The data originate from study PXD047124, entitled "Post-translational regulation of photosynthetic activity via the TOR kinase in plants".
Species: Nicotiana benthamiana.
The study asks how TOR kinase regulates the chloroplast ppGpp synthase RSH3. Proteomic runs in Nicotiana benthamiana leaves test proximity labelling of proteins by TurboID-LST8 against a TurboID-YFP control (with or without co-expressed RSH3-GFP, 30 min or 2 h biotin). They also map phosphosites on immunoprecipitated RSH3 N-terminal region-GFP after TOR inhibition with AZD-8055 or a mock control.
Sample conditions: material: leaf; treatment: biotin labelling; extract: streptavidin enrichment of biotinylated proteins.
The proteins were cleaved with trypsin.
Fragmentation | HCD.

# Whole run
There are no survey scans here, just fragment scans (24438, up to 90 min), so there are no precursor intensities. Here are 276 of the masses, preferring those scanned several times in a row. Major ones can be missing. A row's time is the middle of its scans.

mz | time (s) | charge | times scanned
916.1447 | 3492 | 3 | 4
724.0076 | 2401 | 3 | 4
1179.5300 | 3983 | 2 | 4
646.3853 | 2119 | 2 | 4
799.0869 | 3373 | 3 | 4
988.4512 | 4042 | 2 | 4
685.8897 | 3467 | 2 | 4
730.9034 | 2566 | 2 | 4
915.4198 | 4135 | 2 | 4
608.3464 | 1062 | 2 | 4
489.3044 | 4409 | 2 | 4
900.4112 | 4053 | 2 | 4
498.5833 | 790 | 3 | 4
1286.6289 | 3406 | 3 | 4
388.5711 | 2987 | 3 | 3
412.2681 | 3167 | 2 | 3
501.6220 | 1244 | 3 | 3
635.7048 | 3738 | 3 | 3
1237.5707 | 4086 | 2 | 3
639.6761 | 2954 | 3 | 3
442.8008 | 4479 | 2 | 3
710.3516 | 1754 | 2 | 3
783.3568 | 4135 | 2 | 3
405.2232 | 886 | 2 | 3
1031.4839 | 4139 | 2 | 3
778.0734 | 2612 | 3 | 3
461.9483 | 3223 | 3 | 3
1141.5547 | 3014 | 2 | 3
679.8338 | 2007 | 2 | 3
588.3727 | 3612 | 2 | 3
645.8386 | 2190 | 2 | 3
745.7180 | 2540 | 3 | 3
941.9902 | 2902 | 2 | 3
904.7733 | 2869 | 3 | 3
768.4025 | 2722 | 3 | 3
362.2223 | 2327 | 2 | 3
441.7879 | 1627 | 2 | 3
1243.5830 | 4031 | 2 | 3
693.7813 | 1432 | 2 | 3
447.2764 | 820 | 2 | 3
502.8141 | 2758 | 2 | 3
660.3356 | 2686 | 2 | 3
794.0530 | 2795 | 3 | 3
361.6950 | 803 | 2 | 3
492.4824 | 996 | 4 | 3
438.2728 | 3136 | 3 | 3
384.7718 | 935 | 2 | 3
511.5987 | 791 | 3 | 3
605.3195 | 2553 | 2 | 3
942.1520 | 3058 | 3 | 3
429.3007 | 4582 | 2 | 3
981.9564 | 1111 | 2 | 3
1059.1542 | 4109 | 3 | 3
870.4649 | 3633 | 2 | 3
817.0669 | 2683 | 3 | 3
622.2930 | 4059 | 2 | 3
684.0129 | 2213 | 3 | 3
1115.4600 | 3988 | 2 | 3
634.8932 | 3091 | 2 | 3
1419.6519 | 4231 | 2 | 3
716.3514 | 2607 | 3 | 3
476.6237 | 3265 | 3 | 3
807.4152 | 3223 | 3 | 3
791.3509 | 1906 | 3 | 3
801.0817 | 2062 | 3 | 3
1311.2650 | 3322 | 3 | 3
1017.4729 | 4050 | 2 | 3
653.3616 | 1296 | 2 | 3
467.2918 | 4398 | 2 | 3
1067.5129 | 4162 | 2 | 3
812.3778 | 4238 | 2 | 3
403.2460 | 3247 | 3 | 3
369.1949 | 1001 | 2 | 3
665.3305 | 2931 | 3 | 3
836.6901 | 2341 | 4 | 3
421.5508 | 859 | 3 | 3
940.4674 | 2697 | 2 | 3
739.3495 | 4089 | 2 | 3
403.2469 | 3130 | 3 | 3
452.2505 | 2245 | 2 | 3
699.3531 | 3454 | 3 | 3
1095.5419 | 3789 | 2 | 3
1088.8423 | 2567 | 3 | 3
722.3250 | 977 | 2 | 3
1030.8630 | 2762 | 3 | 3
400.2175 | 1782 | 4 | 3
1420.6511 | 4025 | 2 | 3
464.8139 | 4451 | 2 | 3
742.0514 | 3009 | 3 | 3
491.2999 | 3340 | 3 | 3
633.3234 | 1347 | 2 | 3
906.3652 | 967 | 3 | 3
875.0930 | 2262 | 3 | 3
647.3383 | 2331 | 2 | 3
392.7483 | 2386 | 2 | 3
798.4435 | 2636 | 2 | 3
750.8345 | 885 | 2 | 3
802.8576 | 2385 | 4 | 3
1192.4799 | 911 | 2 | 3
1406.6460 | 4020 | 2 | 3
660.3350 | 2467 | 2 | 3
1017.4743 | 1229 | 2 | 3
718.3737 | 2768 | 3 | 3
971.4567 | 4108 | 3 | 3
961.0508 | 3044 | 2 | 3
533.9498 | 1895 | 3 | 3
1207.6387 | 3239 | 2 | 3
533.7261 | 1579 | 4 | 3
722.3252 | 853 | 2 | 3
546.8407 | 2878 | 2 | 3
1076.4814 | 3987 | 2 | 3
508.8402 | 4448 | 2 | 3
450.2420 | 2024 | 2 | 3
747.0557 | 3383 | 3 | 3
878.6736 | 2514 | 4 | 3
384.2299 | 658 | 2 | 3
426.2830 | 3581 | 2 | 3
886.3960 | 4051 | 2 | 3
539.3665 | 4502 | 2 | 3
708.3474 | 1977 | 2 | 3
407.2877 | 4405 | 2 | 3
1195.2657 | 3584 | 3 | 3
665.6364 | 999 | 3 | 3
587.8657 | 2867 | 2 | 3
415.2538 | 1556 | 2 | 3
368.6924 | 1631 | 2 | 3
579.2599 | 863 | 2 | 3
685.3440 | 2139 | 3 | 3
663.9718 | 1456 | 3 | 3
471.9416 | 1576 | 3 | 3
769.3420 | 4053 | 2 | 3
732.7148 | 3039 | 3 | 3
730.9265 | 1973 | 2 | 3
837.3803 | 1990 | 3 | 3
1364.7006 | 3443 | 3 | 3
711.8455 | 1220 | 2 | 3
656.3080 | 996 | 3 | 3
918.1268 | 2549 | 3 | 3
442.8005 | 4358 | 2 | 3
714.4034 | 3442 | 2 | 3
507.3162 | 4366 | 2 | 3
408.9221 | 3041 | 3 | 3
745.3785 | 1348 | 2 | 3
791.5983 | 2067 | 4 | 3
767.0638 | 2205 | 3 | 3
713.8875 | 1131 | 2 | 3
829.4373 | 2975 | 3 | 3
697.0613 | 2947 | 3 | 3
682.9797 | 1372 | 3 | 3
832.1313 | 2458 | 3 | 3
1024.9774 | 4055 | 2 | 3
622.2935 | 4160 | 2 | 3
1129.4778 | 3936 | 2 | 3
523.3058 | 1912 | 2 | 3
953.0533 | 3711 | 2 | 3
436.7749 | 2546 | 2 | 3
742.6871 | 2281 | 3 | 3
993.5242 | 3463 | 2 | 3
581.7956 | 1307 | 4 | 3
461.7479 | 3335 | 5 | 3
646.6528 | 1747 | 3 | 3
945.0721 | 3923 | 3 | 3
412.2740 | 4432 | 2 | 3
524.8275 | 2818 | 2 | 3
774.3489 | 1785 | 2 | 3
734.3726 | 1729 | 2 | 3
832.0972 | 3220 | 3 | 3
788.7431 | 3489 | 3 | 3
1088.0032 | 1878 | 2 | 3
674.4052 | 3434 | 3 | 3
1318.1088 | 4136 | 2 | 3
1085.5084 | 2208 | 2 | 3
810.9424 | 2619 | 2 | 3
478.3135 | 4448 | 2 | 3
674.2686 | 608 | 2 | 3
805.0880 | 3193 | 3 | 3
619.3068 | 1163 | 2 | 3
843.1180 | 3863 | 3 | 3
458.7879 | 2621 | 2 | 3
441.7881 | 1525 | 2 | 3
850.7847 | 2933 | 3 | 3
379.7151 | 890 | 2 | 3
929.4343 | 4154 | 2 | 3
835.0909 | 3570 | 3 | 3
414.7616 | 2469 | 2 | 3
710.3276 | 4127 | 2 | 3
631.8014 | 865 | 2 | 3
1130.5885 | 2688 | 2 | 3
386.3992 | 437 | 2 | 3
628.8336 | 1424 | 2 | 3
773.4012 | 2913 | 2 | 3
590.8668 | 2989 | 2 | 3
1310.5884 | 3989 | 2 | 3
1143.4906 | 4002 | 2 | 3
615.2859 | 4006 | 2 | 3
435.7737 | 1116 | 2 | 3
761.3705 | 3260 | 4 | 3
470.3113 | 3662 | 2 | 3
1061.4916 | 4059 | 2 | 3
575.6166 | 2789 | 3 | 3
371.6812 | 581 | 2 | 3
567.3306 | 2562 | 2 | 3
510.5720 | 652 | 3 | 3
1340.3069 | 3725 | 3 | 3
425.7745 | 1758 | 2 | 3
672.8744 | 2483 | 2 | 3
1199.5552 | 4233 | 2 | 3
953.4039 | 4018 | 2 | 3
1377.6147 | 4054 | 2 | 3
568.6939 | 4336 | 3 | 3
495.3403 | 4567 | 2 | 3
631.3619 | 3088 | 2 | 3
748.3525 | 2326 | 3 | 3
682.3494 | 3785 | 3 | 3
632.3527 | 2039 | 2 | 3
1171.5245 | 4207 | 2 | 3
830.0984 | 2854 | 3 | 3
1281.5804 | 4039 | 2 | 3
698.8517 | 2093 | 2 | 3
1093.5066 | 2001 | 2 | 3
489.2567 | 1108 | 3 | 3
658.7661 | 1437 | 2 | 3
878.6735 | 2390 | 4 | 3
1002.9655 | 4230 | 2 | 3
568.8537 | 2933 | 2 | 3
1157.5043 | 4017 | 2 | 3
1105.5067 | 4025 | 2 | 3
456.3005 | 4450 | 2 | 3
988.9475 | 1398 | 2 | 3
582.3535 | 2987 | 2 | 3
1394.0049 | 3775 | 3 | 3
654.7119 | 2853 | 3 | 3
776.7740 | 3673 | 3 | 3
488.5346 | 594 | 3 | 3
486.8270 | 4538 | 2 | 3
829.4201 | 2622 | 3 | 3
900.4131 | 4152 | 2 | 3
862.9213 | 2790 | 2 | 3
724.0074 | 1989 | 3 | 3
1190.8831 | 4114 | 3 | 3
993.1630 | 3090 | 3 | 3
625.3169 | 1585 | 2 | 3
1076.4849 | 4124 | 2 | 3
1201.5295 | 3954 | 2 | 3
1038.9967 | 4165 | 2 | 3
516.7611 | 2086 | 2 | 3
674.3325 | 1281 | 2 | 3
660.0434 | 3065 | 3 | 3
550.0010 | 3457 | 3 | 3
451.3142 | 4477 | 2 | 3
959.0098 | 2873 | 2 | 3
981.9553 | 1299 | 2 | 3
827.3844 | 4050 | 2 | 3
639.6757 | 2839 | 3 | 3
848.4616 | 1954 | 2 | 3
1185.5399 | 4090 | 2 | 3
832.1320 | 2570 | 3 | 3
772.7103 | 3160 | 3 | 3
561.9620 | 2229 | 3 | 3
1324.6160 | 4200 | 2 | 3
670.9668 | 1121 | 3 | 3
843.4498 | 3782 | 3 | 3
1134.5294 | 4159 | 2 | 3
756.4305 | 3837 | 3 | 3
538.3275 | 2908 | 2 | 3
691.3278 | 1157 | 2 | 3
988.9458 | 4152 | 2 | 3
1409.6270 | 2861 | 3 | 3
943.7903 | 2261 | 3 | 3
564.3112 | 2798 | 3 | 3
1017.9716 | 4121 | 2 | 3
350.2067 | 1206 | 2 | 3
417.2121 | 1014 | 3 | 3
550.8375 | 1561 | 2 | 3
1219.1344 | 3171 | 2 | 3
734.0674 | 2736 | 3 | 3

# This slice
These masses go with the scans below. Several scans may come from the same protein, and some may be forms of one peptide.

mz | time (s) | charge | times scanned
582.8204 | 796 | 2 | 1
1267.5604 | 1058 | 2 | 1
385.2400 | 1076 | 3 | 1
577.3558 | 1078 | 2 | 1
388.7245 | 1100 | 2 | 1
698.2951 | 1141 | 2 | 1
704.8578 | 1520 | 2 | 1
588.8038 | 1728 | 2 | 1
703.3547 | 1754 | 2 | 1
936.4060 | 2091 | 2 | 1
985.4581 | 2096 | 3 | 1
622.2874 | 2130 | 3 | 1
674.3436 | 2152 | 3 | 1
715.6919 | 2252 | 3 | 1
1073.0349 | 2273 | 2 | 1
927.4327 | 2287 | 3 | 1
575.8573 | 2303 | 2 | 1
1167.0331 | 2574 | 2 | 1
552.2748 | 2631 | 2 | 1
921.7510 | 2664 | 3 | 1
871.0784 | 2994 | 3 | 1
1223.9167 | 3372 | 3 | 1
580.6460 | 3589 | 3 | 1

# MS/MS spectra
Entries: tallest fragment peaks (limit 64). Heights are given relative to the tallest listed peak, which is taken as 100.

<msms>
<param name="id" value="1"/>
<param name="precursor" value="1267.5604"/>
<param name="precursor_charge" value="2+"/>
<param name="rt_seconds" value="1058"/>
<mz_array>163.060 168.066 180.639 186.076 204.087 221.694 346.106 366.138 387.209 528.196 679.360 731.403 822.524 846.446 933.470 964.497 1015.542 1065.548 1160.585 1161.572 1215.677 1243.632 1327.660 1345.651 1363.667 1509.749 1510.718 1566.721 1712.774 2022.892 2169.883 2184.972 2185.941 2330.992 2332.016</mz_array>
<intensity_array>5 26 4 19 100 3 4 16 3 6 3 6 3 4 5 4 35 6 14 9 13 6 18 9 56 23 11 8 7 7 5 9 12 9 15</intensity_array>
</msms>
Proposed sequence: no confident match

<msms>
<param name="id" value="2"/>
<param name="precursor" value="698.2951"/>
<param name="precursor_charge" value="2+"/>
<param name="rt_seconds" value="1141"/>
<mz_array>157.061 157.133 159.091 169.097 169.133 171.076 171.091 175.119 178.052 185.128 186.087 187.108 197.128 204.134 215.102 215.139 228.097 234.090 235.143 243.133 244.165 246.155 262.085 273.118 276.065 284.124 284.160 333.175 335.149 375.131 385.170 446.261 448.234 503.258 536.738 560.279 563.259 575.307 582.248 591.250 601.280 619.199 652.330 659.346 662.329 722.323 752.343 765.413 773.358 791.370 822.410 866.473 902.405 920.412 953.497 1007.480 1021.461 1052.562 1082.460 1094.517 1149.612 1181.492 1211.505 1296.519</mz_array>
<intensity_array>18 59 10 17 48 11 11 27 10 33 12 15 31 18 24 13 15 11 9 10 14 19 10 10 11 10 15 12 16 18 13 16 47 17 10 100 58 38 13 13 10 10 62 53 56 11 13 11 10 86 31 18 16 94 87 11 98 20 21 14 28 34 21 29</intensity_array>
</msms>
Proposed sequence: VDC[Carbamidomethyl]TEEVDLC[Carbamidomethyl]R - 99%
Protein: Protein disulfide-isomerase 5-3-like (LOC104212963, A0A1U7V2M5, Nicotiana sylvestris)
Fragment matches: y8 = 1021.461, y7 = 920.412, y6 = 791.370, y4 = 563.259, y5 = 662.329, y3 = 448.234, y9 = 1181.492, y10 = 1296.519, y1 = 175.119, b2 = 215.102, b3 = 375.131, y2 = 335.149, y7-H2O = 902.405, a2 = 187.108, y9²⁺ = 591.250, y9-H2O²⁺ = 582.248, y6-H2O = 773.358

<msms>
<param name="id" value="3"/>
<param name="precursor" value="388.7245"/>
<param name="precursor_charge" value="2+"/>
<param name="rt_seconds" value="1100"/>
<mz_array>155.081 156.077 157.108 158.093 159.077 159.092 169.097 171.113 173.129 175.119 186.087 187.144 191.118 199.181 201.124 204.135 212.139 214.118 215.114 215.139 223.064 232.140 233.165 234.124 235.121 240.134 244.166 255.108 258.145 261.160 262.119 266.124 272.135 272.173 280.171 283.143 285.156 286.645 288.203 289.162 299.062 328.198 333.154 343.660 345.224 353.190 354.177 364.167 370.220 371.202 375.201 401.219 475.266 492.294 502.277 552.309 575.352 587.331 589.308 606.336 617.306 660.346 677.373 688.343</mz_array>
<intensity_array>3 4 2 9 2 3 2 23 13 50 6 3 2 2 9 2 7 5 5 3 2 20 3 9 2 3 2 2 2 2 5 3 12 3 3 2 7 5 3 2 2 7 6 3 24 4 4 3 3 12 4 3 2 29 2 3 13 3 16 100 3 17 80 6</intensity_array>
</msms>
Proposed sequence: VANFLGR - 99%
Protein: UTP--glucose-1-phosphate uridylyltransferase (LOC107821280, A0A1S4CQ62, Nicotiana tabacum)
Fragment matches: y5 = 606.336, y6 = 677.373, y1 = 175.119, y4 = 492.294, y3 = 345.224, b2 = 171.113, y2 = 232.140, y6-NH3 = 660.346, y5-NH3 = 589.308, y1-NH3 = 158.093, int. NF-CO = 234.124, y3-NH3 = 328.198, b3 = 285.156, int. AN = 186.087, int. ANF = 333.154, int. NF = 262.119, y2-NH3 = 215.114, int. NFL = 375.201, int. FL-CO = 233.165, y1-H2O = 157.108, y4-NH3 = 475.266, int. FL = 261.160

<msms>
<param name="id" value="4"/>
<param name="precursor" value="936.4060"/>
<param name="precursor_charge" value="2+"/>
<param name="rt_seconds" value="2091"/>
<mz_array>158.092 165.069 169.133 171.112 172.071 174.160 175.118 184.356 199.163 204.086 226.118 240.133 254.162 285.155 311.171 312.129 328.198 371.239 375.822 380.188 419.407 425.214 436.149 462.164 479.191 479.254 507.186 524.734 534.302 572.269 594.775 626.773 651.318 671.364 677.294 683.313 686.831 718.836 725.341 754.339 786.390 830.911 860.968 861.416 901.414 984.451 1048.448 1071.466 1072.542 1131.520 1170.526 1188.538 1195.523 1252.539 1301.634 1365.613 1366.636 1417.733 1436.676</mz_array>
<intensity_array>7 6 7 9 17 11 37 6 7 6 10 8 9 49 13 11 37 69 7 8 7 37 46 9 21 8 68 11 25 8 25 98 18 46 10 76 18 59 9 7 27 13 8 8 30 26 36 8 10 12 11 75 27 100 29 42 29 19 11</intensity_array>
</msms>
Proposed sequence: NGLC[Trioxidation]ALGFM[Oxidation]DDHYPVR - 90%
Protein: VAMP-like protein YKT61 (LOC104218412, A0A1U7VGJ5, Nicotiana sylvestris)
Fragment matches: y10 = 1252.539, y10²⁺ = 626.773, y11²⁺ = 683.313, y10-CH4SO = 1188.538, y3 = 371.239, b5 = 507.186, y12²⁺ = 718.836, b3 = 285.155, y5 = 671.364, b4 = 436.149, y11 = 1365.613, y1 = 175.118, y8 = 1048.448, y7 = 901.414, y9 = 1195.523, y6 = 786.390, y8-CH4SO = 984.451, y4 = 534.302, y10-CH4SO²⁺ = 594.775, a5 = 479.191, y11-CH4SO²⁺ = 651.318, y12-CH4SO²⁺ = 686.831, b2 = 172.071, y9-CH4SO = 1131.520, y8²⁺ = 524.734, b7 = 677.294, int. GL = 171.112, y1-NH3 = 158.092

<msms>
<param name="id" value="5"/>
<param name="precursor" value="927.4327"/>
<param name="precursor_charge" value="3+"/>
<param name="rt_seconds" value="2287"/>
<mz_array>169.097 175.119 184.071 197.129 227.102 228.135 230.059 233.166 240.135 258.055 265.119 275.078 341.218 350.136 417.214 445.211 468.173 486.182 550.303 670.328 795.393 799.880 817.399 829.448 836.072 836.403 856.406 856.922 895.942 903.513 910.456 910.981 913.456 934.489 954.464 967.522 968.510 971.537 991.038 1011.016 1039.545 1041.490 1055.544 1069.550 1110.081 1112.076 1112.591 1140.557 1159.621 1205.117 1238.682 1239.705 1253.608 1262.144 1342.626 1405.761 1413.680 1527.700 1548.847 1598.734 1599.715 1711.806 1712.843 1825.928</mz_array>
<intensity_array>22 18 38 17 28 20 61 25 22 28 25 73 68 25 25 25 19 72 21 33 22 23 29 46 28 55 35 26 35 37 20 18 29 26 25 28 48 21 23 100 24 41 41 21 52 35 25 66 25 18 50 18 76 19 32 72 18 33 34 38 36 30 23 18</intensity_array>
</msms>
Proposed sequence: C[Carbamidomethyl]NPEGSDPVILANASDVSHFGYFQR - 99%
Protein: VAMP-like protein YKT61 (LOC104218412, A0A1U7VGJ5, Nicotiana sylvestris)
Fragment matches: y18²⁺ = 1011.016, b12 = 1253.608, b2 = 275.078, int. PEGSD = 486.182, y9 = 1140.557, y23³⁺ isotope = 836.403, y8 = 1041.490, y14 = 1598.734, y15²⁺ = 856.406, y13 = 1527.700, y5 = 670.328, y11 = 1342.626, y15 = 1711.806, y6 = 817.399, y23³⁺ = 836.072, b2-NH3 = 258.055, y7 = 954.464, y14²⁺ = 799.880, y12 = 1413.680, y1 = 175.119

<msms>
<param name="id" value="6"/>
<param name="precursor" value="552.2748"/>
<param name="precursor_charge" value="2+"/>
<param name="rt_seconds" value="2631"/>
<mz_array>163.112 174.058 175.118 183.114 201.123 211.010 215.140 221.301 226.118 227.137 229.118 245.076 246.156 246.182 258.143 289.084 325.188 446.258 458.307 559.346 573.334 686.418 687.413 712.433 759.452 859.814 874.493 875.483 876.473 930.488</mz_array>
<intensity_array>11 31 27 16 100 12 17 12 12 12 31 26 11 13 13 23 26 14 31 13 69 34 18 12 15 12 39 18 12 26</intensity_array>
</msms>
Proposed sequence: [Acetyl]-MDELDVLAR - 99%
Protein: Auxilin-related protein 2-like (LOC104245357, A0A1U7Y555, Nicotiana sylvestris)
Fragment matches: y5 = 573.334, y6 = 686.418, b1 = 174.058, y4 = 458.307, y1 = 175.118, y8 = 930.488, b2 = 289.084, y2 = 246.156

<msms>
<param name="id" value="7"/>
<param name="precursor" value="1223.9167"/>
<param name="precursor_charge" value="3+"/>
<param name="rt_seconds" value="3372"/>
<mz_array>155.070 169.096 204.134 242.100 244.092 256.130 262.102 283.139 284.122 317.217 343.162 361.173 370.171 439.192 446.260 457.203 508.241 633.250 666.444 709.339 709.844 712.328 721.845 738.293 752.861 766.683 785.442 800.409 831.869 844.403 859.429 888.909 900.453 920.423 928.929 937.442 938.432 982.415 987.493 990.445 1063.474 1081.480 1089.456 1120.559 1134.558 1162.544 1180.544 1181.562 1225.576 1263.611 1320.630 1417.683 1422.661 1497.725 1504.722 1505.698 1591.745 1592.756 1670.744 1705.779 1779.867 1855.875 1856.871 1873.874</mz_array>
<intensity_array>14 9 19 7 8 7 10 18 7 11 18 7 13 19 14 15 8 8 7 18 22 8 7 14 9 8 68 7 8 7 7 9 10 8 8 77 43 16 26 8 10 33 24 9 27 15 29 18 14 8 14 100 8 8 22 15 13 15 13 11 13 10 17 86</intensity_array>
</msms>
Proposed sequence: SSSVFDDPFVVLESTSVPANSSPGEFSDPLEEIGK - 99%
Protein: Auxilin-related protein 2-like (LOC104245357, A0A1U7Y555, Nicotiana sylvestris)
Fragment matches: y13 = 1417.683, y18 = 1873.874, y18²⁺ = 937.442, y7 = 785.442, b10 = 1081.480, b11 = 1180.544, y10 = 1134.558, y9 = 987.493, y14 = 1504.722, y13²⁺ isotope = 709.844, y2 = 204.134, b4-H2O = 343.162, y13²⁺ = 709.339, int. PAN = 283.139, y18-NH3 = 1856.871, b9 = 982.415, int. PANSS = 457.203, b15-H2O = 1592.756, b11-H2O = 1162.544, y12 = 1320.630, y4 = 446.260, b7 = 738.293, y15 = 1591.745, int. PANS = 370.171, y16 = 1705.779, y3 = 317.217, b3 = 262.102, b10-H2O = 1063.474, y8 = 900.453, y18-H2O = 1855.875, int. PA = 169.096, y14²⁺ = 752.861, y17²⁺ = 888.909, int. PGEFSD = 633.250, y18-NH3²⁺ = 928.929, b3-H2O = 244.092, b5 = 508.241, y11 = 1263.611, b13 = 1422.661, y16-H2O²⁺ = 844.403, b4 = 361.173, int. PGE = 284.122

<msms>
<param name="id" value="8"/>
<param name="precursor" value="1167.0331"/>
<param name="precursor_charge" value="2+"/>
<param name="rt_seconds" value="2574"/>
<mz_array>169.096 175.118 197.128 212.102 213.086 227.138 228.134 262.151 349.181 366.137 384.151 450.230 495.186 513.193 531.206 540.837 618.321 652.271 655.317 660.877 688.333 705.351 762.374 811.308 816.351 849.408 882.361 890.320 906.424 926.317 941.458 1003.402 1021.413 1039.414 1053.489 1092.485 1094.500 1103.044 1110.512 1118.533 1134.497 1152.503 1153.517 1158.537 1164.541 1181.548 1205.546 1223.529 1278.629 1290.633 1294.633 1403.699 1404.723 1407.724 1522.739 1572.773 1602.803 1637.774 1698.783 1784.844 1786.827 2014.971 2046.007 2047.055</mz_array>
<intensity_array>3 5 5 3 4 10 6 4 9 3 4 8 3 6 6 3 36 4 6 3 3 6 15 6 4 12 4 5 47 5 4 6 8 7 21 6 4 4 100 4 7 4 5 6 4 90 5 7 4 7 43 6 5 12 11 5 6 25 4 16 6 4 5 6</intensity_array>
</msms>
Proposed sequence: SSGSTEFDDLLAGFGSGSPATSSR - 99%
Protein: Auxilin-related protein 2-like (LOC104245357, A0A1U7Y555, Nicotiana sylvestris)
Fragment matches: y12 = 1110.512, y13 = 1181.548, y10 = 906.424, y14 = 1294.633, y6 = 618.321, y17 = 1637.774, y11 = 1053.489, y18 = 1784.844, y8 = 762.374, y9 = 849.408, y15 = 1407.724, y16 = 1522.739, y3 = 349.181, b10-H2O = 1021.413, y4 = 450.230, b11-H2O = 1134.497, b12 = 1223.529, b10 = 1039.414, y7 = 705.351, b6-H2O = 531.206, b8 = 811.308, b12-H2O = 1205.546, y1 = 175.118, b11 = 1152.503, y13-NH3 = 1164.541, y2 = 262.151, y7-NH3 = 688.333, int. PA = 169.096

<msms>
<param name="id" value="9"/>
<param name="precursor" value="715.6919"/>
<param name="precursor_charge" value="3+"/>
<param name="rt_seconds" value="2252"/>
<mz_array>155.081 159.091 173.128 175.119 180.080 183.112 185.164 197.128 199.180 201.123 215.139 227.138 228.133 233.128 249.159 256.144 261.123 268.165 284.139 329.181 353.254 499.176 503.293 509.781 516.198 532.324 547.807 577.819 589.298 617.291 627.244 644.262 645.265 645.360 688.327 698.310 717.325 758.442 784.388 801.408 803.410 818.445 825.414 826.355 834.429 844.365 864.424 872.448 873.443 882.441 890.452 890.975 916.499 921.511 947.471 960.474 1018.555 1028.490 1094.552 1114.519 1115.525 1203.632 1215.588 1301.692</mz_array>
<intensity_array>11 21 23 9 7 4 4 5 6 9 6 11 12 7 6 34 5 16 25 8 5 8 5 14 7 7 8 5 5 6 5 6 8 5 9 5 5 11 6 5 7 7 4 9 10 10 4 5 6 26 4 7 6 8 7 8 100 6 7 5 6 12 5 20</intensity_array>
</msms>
Proposed sequence: TVQSDNAQPWPYLNEALAK - 90%
Protein: VAMP-like protein YKT61 (LOC104218412, A0A1U7VGJ5, Nicotiana sylvestris)
Fragment matches: y9 = 1018.555, a2 = 173.128, immonium W = 159.091, y11 = 1301.692, y9²⁺ = 509.781, y7 = 758.442, b8 = 844.365, b2 = 201.123, int. PYLNEA = 688.327, b8-H2O = 826.355, b3 = 329.181, y8 = 921.511, int. PYLNE = 617.291, b7-H2O = 698.310, y6 = 645.360, b2-H2O = 183.112

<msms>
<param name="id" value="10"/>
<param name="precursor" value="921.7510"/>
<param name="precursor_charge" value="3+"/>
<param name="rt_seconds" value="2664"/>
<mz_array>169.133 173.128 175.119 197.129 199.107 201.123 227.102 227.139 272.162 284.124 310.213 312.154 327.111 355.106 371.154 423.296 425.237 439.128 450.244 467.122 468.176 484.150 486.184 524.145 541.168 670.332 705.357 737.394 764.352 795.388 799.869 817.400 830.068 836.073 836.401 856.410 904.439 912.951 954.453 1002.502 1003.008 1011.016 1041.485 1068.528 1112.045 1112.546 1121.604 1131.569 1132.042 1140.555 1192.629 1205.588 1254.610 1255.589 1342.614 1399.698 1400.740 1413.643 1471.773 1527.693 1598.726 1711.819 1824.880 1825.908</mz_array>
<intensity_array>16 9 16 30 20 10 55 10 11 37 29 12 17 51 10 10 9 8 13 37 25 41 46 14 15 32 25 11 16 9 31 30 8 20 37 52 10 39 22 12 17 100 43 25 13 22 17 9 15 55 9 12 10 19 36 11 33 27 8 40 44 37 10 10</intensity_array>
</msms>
Relative to scan 5, the neutral mass is about 17.05 Da lighter. Shared peaks include scan 5's y11, y13, y14, y14²⁺, y15, y15²⁺, y18²⁺ and y23³⁺.
Proposed sequence: C[Carbamidomethyl]N[Ammonia-loss]PEGSDPVILANASDVSHFGYFQR - 65%
Protein: VAMP-like protein YKT61 (LOC104218412, A0A1U7VGJ5, Nicotiana sylvestris), if the peptide is right
Fragment matches: y18²⁺ = 1011.016, y9 = 1140.555, int. PE = 227.102, y15²⁺ = 856.410, b3 = 355.106, int. PEGSD = 486.184, y14 = 1598.726, y8 = 1041.485, b4 = 484.150, y13 = 1527.693, y16²⁺ = 912.951, int. PEG = 284.124, b4-NH3 = 467.122, y23³⁺ isotope = 836.401, y15 = 1711.819, y11 = 1342.614, y5 = 670.332, y14²⁺ = 799.869, y6 = 817.400, int. PV = 197.129, int. PVI = 310.213, y12 = 1413.643, y19²⁺ = 1068.528, y7 = 954.453, y20²⁺ isotope = 1112.546, int. PE-CO = 199.107, y23³⁺ = 836.073, y10 = 1255.589, y18-NH3²⁺ isotope = 1003.008, a3 = 327.111, y1 = 175.119, y13²⁺ = 764.352, int. PV-CO = 169.133, y21-NH3²⁺ = 1132.042, b5 = 541.168, b5-NH3 = 524.145, y20²⁺ = 1112.045, y3 = 450.244, int. DPV = 312.154, y18-NH3²⁺ = 1002.502, y16-NH3²⁺ = 904.439, int. PVIL = 423.296, y16 = 1824.880, int. PEGS = 371.154, int. DPVI = 425.237

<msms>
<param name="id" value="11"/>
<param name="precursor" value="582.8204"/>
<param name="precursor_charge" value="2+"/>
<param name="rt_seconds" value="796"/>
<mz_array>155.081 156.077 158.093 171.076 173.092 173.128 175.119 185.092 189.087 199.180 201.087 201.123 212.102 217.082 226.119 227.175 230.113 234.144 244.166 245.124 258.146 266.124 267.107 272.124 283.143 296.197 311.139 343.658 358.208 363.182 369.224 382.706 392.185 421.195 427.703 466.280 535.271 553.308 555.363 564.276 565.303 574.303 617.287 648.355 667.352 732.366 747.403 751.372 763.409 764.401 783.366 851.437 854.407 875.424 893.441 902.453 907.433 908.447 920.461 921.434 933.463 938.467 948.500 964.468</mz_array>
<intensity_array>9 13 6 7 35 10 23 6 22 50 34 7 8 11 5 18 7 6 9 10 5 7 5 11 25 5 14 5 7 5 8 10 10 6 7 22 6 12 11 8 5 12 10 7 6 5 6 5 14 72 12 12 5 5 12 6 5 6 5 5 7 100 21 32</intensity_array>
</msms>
Proposed sequence: LISSPNSPPPR - 99%
Protein: Kelch domain-containing protein 4 (LOC104225714, A0A1U7WB50, Nicotiana sylvestris)
Fragment matches: y9 = 938.467, y7 = 764.401, a2 = 199.180, y1 = 175.119, y4 = 466.280, b2 = 227.175, prec-NH3²⁺ = 574.303, y5 = 553.308, y8 = 851.437, int. SSP = 272.124, y7²⁺ = 382.706, int. IS-CO = 173.128, y3 = 369.224, int. PN = 212.102, int. IS = 201.123, y1-NH3 = 158.093, int. SP = 185.092, y6 = 667.352, y9-NH3 = 921.434, y9-H2O = 920.461, b3-H2O = 296.197

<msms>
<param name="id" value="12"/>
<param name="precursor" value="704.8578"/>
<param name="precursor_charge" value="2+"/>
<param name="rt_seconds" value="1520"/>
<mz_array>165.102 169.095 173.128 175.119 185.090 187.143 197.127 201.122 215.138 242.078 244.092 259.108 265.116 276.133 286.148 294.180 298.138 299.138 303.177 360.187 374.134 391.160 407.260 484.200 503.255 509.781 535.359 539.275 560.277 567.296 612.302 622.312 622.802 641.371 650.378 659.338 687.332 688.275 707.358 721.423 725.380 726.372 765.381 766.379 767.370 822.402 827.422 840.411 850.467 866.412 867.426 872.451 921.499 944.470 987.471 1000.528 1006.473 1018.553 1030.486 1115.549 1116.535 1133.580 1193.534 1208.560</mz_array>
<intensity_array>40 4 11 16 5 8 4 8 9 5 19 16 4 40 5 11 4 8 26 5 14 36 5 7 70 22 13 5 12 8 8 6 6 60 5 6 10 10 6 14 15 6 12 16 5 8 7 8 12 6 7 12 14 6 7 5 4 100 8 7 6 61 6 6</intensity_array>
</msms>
Proposed sequence: FQDPAEADKLFK - 99%
Protein: VAMP-like protein YKT61 (LOC104218412, A0A1U7VGJ5, Nicotiana sylvestris)
Fragment matches: y9 = 1018.553, y10 = 1133.580, b2 = 276.133, b3 = 391.160, y9²⁺ = 509.781, int. QD = 244.092, b2-NH3 = 259.108, b3-NH3 = 374.134, y6 = 721.423, y8 = 921.499, y4 = 535.359, y7 = 850.467, y2 = 294.180, int. PAEADK = 612.302, y10²⁺ = 567.296, int. PAEAD = 484.200, b11-H2O²⁺ = 622.802, y11-H2O²⁺ = 622.312, y3 = 407.260, int. PA = 169.095, int. PAE = 298.138

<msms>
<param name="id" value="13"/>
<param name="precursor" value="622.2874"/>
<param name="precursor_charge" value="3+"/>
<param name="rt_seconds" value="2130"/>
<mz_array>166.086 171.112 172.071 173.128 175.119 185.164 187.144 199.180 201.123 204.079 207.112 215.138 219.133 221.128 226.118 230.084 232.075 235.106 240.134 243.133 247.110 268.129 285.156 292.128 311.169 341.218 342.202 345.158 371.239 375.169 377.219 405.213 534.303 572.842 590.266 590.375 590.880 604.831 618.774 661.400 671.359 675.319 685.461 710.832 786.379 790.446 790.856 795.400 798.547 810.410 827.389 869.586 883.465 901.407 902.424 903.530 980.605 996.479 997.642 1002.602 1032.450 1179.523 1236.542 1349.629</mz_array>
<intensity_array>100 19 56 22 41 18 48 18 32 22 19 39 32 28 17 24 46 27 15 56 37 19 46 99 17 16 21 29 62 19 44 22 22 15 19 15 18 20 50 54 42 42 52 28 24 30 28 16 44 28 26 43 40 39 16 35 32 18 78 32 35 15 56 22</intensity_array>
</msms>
Against scan 4, the neutral mass is about 6.96 Da lighter. Recurring here: scan 4's b2, b3, y1, y3, y4, y5, y6 and y7.
Proposed sequence: NGLC[Carbamidomethyl]ALGFMDDHYPVR - 99%
Protein: VAMP-like protein YKT61 (LOC104218412, A0A1U7VGJ5, Nicotiana sylvestris)
Fragment matches: y3 = 371.239, y10 = 1236.542, b2 = 172.071, y10²⁺ = 618.774, b3 = 285.156, y11²⁺ = 675.319, y5 = 671.359, y1 = 175.119, y7 = 901.407, y8 = 1032.450, int. LC[Carbamidomethyl]A = 345.158, y12²⁺ = 710.832, y13²⁺ = 790.856, y6 = 786.379, y4 = 534.303, y11 = 1349.629, b3-NH3 = 268.129, y9²⁺ = 590.266, y9 = 1179.523
Further peaks fit a co-eluting peptide: VM[Oxidation]QALGVLLGVK, 2+, precursor 622.38. Ions: b2 = 247.110, b3 = 375.169, y7 = 685.461, y8 = 798.547, y10 = 997.642

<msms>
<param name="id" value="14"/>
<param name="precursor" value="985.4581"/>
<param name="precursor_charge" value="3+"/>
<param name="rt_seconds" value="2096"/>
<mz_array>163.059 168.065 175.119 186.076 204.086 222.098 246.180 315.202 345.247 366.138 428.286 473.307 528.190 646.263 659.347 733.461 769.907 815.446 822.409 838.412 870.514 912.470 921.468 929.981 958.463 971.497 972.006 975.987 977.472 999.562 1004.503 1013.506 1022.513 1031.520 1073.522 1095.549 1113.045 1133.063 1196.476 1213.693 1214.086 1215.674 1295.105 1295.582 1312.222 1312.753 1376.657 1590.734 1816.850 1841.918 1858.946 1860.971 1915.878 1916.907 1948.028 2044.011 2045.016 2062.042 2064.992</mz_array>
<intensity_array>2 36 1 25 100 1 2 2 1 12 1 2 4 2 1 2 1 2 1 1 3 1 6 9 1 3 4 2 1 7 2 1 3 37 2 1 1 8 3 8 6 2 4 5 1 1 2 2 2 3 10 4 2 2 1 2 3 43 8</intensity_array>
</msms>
Proposed sequence: DSTEN[Glycan:HexNAc3Hex3]VTIEHFIQVVK - 90%
Protein: Protein disulfide-isomerase 5-3-like (LOC104212963, A0A1U7V2M5, Nicotiana sylvestris)
Fragment matches: HexNAc = 204.086, Y1 = 2062.042, Y1²⁺ = 1031.520, HexNAc-2H2O = 168.065, HexNAc-H2O = 186.076, HexHexNAc = 366.138, Y0 = 1858.946, Y0²⁺ = 929.981, Y2²⁺ = 1133.063, y10 = 1213.693, y8 = 999.562, Y3²⁺ = 1214.086, Hex2HexNAc = 528.190, Y4²⁺ = 1295.105, y7 = 870.514, y2 = 246.180, y4 = 473.307, b6 = 646.263, y6 = 733.461, y11 = 1312.753, y3 = 345.247, y13-NH3²⁺ = 769.907

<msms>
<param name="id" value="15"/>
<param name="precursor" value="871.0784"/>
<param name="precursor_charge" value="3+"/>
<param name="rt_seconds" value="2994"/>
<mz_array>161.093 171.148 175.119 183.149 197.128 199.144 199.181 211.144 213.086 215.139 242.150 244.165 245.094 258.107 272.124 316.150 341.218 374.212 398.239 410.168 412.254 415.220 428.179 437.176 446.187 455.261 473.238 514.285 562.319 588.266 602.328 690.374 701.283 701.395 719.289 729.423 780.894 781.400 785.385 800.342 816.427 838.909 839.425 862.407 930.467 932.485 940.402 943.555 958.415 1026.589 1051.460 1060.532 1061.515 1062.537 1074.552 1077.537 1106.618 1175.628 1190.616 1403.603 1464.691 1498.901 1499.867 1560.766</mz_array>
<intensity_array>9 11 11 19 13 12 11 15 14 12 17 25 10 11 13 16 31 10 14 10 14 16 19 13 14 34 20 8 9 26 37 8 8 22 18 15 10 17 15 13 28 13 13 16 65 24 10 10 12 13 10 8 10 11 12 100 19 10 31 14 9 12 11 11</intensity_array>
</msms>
Proposed sequence: STTSSPLFDDPDGTLFNDVFGGPPK - 90%
Protein: Auxilin-related protein 2-like (LOC104245357, A0A1U7Y555, Nicotiana sylvestris)
Fragment matches: y10 = 1077.537, y9 = 930.467, y6 = 602.328, y5 = 455.261, y3 = 341.218, y11 = 1190.616, y8 = 816.427, int. PLFDD = 588.266, y2 = 244.165, y7 = 701.395, int. PLFD = 473.238, int. PL-CO = 183.149, y15²⁺ isotope = 781.400, int. PL = 211.144, int. DP = 213.086, b14-H2O = 1403.603, b5-H2O = 446.187, y4 = 398.239, b3-H2O = 272.124, int. TL-H2O = 197.128, int. TL = 215.139, y15 = 1560.766, b10 = 1051.460, y15²⁺ = 780.894, a2 = 161.093

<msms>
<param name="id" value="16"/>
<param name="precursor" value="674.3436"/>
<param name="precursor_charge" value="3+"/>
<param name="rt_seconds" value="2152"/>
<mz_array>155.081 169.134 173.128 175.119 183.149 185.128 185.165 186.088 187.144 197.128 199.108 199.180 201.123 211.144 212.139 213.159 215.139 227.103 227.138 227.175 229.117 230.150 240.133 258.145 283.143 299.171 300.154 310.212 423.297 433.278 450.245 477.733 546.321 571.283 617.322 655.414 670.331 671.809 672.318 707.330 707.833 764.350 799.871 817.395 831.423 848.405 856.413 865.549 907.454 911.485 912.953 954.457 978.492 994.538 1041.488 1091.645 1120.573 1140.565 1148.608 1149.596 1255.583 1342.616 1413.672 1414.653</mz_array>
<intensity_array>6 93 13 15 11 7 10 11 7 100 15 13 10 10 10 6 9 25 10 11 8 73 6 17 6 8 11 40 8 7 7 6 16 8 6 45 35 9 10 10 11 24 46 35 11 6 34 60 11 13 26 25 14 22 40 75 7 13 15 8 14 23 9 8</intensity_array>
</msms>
Compared with scan 5, this peptide measures about 759.27 Da lighter. Recurring here: that scan's y5, y6, y7, y8, y9, y11, y14²⁺ and y15²⁺.
Proposed sequence: PVILANASDVSHFGYFQR - 99%
Protein: VAMP-like protein YKT61 (LOC104218412, A0A1U7VGJ5, Nicotiana sylvestris)
Fragment matches: b2 = 197.128, a2 = 169.134, y14²⁺ = 799.871, y8 = 1041.488, b3 = 310.212, y5 = 670.331, y6 = 817.395, y15²⁺ = 856.413, y16²⁺ = 912.953, y7 = 954.457, y13²⁺ = 764.350, y11 = 1342.616, y1 = 175.119, y10 = 1255.583, y9 = 1140.565, int. IL-CO = 199.180, int. IL = 227.175, y12²⁺ isotope = 707.833, int. AN = 186.088, y12²⁺ = 707.330, int. VI-CO = 185.165, y11²⁺ = 671.809, b4 = 423.297, int. LAN = 299.171, int. LA = 185.128, y3 = 450.245, int. VI = 213.159, y7²⁺ = 477.733

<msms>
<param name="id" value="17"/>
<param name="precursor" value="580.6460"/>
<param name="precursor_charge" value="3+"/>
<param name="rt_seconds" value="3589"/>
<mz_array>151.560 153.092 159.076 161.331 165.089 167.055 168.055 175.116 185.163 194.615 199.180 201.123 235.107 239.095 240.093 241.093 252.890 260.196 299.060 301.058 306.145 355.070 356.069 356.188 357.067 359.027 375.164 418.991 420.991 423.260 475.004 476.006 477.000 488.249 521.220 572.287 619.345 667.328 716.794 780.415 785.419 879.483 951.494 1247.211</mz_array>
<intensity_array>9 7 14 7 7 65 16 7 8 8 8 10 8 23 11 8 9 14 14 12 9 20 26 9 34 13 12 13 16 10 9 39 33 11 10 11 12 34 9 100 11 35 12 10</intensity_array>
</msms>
Proposed sequence: SAFSLLNQVLDEYLK - 99%
Protein: VAMP-like protein YKT61 (LOC104218412, A0A1U7VGJ5, Nicotiana sylvestris)
Fragment matches: y6 = 780.415, y7 = 879.483, y5 = 667.328, b2 = 159.076, y2 = 260.196, b6 = 619.345, b4-H2O = 375.164, b5-H2O = 488.249, y3 = 423.260, int. LDEY = 521.220, b3 = 306.145

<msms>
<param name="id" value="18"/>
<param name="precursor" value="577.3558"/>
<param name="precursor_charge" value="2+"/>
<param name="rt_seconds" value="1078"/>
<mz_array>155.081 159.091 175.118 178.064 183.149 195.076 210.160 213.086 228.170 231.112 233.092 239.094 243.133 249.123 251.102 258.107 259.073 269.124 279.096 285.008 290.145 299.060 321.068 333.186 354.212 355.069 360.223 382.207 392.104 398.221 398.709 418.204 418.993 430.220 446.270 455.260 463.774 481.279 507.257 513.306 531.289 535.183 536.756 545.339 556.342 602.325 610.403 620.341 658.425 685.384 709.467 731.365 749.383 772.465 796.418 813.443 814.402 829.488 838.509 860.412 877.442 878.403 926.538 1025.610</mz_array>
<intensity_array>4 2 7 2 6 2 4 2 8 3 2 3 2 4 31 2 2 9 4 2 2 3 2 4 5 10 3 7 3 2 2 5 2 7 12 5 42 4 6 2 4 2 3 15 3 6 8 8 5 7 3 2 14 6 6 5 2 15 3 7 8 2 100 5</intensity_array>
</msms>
Proposed sequence: KVPGNLVISAR - 99%
Protein: Protein disulfide-isomerase 5-3-like (LOC104212963, A0A1U7V2M5, Nicotiana sylvestris)
Fragment matches: y9 = 926.538, y9²⁺ = 463.774, y5 = 545.339, y8 = 829.488, y4 = 446.270, int. PGN = 269.124, b2 = 228.170, y1 = 175.118, int. PGNL = 382.207, y7 = 772.465, y6 = 658.425, y10 = 1025.610, y9-NH3²⁺ = 455.260, int. PG = 155.081, int. PGNLV = 481.279, y3 = 333.186, b2-H2O = 210.160, y10²⁺ = 513.306
Further peaks fit a co-eluting peptide: DYQELM[Oxidation]NVK, 2+, precursor 578.27. Ions: b2 = 279.096, y3 = 360.223, y4 = 507.257, y5 = 620.341, y6 = 749.383, y7 = 877.442

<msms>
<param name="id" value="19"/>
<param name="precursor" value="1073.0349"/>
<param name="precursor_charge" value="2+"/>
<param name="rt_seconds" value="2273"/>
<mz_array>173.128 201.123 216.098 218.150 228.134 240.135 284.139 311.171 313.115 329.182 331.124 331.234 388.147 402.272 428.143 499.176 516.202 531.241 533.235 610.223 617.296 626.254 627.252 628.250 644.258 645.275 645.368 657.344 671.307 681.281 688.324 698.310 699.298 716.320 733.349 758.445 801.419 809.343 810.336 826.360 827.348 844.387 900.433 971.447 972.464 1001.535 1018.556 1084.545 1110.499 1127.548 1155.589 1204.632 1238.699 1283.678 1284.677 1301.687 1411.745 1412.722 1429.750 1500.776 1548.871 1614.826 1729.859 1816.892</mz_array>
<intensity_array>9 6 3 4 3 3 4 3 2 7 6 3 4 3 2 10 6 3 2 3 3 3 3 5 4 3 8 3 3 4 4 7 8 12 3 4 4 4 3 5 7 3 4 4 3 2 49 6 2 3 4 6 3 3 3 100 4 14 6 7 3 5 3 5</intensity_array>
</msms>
The same neutral mass as scan 9, at another charge and at about the same time. The peaks in common include scan 9's b2, b3, y7, y9 and y11.
Proposed sequence: TVQSDNAQPWPYLNEALAK - 99%
Protein: VAMP-like protein YKT61 (LOC104218412, A0A1U7VGJ5, Nicotiana sylvestris)
Fragment matches: y11 = 1301.687, y9 = 1018.556, y12-NH3 = 1412.722, b7 = 716.320, a2 = 173.128, b7-NH3 = 699.298, b7-H2O = 698.310, b8-NH3 = 827.348, b3 = 329.182, y13 = 1500.776, y10 = 1204.632, int. QSD = 331.124, b2 = 201.123, y12 = 1429.750, b8-H2O = 826.360, y14 = 1614.826, y16 = 1816.892, b6-NH3 = 628.250, y7 = 758.445, a7 = 688.324, y12-H2O = 1411.745, int. SDNA = 388.147, int. PW = 284.139, y16-NH3²⁺ = 900.433, y2 = 218.150, y4 = 402.272, y3 = 331.234, int. VQ = 228.134, y11-H2O isotope = 1284.677, b8 = 844.387, int. QS = 216.098, b5 = 531.241, y11-H2O = 1283.678, b3-H2O = 311.171, y15 = 1729.859, int. PYLNE = 617.296, int. PWPYL = 657.344, y9-NH3 = 1001.535, int. QSD-H2O = 313.115

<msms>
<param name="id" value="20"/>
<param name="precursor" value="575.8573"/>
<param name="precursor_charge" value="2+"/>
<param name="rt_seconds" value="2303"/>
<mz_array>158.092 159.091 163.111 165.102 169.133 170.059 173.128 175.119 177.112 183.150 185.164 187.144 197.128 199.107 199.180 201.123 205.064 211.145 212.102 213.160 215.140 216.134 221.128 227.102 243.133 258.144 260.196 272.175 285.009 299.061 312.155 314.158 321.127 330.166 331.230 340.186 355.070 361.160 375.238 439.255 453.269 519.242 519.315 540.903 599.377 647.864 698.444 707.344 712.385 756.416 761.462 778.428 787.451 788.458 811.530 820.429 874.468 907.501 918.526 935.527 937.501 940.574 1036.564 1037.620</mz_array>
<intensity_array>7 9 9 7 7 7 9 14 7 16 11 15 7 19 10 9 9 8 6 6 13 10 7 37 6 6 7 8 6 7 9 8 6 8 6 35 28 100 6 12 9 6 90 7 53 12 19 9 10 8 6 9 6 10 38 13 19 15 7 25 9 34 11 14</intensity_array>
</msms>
Proposed sequence: IPELVPELLK - 99%
Protein: ARF guanine-nucleotide exchange factor GNOM-like (LOC104236878, A0A1U7XAU6, Nicotiana sylvestris)
Fragment matches: y9²⁺ = 519.315, y5 = 599.377, y7 = 811.530, b3 = 340.186, y8 = 940.574, y6 = 698.444, a2 = 183.150, y9 = 1037.620, int. PELV = 439.255, b4 = 453.269, b7 = 778.428, b2 = 211.145, y2 = 260.196

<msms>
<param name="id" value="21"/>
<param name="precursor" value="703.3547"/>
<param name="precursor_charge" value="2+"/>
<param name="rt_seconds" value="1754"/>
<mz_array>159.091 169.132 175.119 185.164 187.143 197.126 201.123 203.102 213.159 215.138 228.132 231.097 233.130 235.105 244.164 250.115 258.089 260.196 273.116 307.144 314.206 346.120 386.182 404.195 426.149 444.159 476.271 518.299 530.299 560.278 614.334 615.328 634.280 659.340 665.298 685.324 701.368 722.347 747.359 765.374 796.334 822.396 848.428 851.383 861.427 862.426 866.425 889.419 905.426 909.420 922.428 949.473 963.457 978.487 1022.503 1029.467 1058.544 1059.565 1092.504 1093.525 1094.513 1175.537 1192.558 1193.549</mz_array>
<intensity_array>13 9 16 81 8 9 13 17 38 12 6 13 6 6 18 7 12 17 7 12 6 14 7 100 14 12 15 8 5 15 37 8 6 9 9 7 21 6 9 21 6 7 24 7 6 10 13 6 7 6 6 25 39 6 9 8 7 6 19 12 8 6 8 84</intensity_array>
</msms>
Proposed sequence: LVTEDFSPLPC[Carbamidomethyl]K - 99%
Protein: UTP--glucose-1-phosphate uridylyltransferase (LOC107821280, A0A1S4CQ62, Nicotiana tabacum)
Fragment matches: y3 = 404.195, y10 = 1193.549, a2 = 185.164, y8 = 963.457, b2 = 213.159, y5 = 614.334, y7 = 848.428, y6 = 701.368, y9 = 1092.504, int. TE-CO = 203.102, int. VT = 201.123, int. TE = 231.097, y2 = 307.144, int. PC[Carbamidomethyl] = 258.089, y3-H2O = 386.182, y10-H2O = 1175.537, int. FS = 235.105, b3 = 314.206, b8 = 889.419

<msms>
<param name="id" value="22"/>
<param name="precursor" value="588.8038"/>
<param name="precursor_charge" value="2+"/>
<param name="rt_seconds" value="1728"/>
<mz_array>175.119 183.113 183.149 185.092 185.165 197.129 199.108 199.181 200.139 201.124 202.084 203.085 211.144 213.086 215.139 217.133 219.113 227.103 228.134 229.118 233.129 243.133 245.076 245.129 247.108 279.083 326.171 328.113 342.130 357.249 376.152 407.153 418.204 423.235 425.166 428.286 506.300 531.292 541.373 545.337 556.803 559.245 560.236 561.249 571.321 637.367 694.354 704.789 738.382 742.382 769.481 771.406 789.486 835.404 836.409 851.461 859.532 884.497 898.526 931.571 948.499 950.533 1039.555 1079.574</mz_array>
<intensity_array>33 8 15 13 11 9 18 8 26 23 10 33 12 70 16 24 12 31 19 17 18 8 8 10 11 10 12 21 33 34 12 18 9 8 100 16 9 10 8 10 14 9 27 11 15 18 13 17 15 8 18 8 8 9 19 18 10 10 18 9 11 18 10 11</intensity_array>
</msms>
Proposed sequence: M[Oxidation]MEDLIAPIK - 45%; alternatively MM[Oxidation]EDLIAPIK - 45%
Protein: Protein disulfide-isomerase 5-3-like (LOC104212963, A0A1U7V2M5, Nicotiana sylvestris)
Fragment matches (best match): y3 = 357.249, y8 = 898.526, y7 = 769.481, y4 = 428.286, prec-CH4SO²⁺ = 556.803, b2 = 279.083, y5 = 541.373

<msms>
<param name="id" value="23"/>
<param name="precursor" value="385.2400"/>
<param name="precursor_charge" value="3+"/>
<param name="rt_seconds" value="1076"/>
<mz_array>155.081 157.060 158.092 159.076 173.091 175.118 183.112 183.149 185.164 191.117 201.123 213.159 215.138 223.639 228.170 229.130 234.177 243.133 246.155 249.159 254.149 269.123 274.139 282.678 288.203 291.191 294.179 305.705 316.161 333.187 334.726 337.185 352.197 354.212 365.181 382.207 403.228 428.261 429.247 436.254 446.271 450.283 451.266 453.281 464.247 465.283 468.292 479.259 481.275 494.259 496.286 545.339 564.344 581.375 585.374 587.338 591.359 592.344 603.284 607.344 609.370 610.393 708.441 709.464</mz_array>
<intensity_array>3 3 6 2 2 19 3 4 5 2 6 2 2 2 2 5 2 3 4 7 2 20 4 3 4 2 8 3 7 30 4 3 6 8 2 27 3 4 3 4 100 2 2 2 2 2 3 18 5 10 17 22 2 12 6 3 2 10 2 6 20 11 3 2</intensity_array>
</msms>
The same neutral mass as scan 18, at another charge and at about the same time. The peaks in common include scan 18's b2, y1, y3, y4 and y5.
Proposed sequence: KVPGNLVISAR - 99%
Protein: Protein disulfide-isomerase 5-3-like (LOC104212963, A0A1U7V2M5, Nicotiana sylvestris)
Fragment matches: y4 = 446.271, y3 = 333.187, int. PGNL = 382.207, y5 = 545.339, b6 = 609.370, int. PGN = 269.123, y1 = 175.118, b5-NH3 = 479.259, b5 = 496.286, a6 = 581.375, b6-NH3 = 592.344, y3-NH3 = 316.161, y1-NH3 = 158.092, int. IS = 201.123, int. PGNLV = 481.275, int. LV-CO = 185.164, y2-NH3 = 229.130, y2 = 246.155, y4-H2O = 428.261, a5 = 468.292, b4-NH3²⁺ = 183.112, y4-NH3 = 429.247, b7 = 708.441, int. PG = 155.081, int. SA = 159.076, b6-H2O = 591.359, y4²⁺ = 223.639, int. VPG = 254.149, int. LV = 213.159, b2 = 228.170

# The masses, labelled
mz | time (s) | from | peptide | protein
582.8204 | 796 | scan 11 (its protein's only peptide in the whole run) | LISSPNSPPPR | Kelch domain-containing protein 4 (A0A1U7WB50) (rests on one peptide)
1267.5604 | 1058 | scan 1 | unknown | -
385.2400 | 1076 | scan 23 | KVPGNLVISAR | Protein disulfide-isomerase 5-3-like (A0A1U7V2M5)
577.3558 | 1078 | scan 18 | KVPGNLVISAR | Protein disulfide-isomerase 5-3-like (A0A1U7V2M5)
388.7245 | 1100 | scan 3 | VANFLGR | UTP--glucose-1-phosphate uridylyltransferase (A0A1S4CQ62)
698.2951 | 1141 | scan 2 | VDC[Carbamidomethyl]TEEVDLC[Carbamidomethyl]R | Protein disulfide-isomerase 5-3-like (A0A1U7V2M5)
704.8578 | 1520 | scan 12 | FQDPAEADKLFK | VAMP-like protein YKT61 (A0A1U7VGJ5)
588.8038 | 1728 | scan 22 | M[Oxidation]MEDLIAPIK (site uncertain) | Protein disulfide-isomerase 5-3-like (A0A1U7V2M5)
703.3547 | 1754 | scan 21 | LVTEDFSPLPC[Carbamidomethyl]K | UTP--glucose-1-phosphate uridylyltransferase (A0A1S4CQ62)
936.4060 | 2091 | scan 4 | NGLC[Trioxidation]ALGFM[Oxidation]DDHYPVR | VAMP-like protein YKT61 (A0A1U7VGJ5)
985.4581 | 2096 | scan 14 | DSTEN[Glycan:HexNAc3Hex3]VTIEHFIQVVK | Protein disulfide-isomerase 5-3-like (A0A1U7V2M5)
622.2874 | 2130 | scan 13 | NGLC[Carbamidomethyl]ALGFMDDHYPVR | VAMP-like protein YKT61 (A0A1U7VGJ5)
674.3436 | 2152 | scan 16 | PVILANASDVSHFGYFQR | VAMP-like protein YKT61 (A0A1U7VGJ5)
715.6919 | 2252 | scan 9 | TVQSDNAQPWPYLNEALAK | VAMP-like protein YKT61 (A0A1U7VGJ5)
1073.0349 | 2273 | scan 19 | TVQSDNAQPWPYLNEALAK | VAMP-like protein YKT61 (A0A1U7VGJ5)
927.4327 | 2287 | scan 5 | C[Carbamidomethyl]NPEGSDPVILANASDVSHFGYFQR | VAMP-like protein YKT61 (A0A1U7VGJ5)
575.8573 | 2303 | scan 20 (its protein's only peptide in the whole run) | IPELVPELLK | ARF guanine-nucleotide exchange factor GNOM-like (A0A1U7XAU6) (rests on one peptide)
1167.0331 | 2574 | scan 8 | SSGSTEFDDLLAGFGSGSPATSSR | Auxilin-related protein 2-like (A0A1U7Y555)
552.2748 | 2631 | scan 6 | [Acetyl]-MDELDVLAR | Auxilin-related protein 2-like (A0A1U7Y555)
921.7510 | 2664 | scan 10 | C[Carbamidomethyl]N[Ammonia-loss]PEGSDPVILANASDVSHFGYFQR (uncertain) | VAMP-like protein YKT61 (A0A1U7VGJ5), if the peptide is right
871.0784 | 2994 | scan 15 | STTSSPLFDDPDGTLFNDVFGGPPK | Auxilin-related protein 2-like (A0A1U7Y555)
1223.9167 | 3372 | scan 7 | SSSVFDDPFVVLESTSVPANSSPGEFSDPLEEIGK | Auxilin-related protein 2-like (A0A1U7Y555)
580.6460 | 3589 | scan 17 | SAFSLLNQVLDEYLK | VAMP-like protein YKT61 (A0A1U7VGJ5)

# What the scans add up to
- Scans 2, 14, 18, 22 and 23: 4 peptides of Protein disulfide-isomerase 5-3-like (LOC104212963, A0A1U7V2M5, Nicotiana sylvestris). These scans cover residues 204-214, 257-266, 305-315 and 374-389 of its 481 residues.
- Scans 3 and 21: 2 peptides of UTP--glucose-1-phosphate uridylyltransferase (LOC107821280, A0A1S4CQ62, Nicotiana tabacum). These scans cover residues 174-185 and 410-416 of its 476 residues.
- Scans 4, 5, 9, 12, 13, 16, 17 and 19: 6 peptides of VAMP-like protein YKT61 (LOC104218412, A0A1U7VGJ5, Nicotiana sylvestris). These scans cover residues 11-35, 74-104 and 112-142 of its 199 residues. Scan 10 may belong here too.
- Scans 6, 7, 8 and 15: 4 peptides of Auxilin-related protein 2-like (LOC104245357, A0A1U7Y555, Nicotiana sylvestris). These scans cover residues 1-9, 36-60, 177-200 and 218-252 of its 959 residues.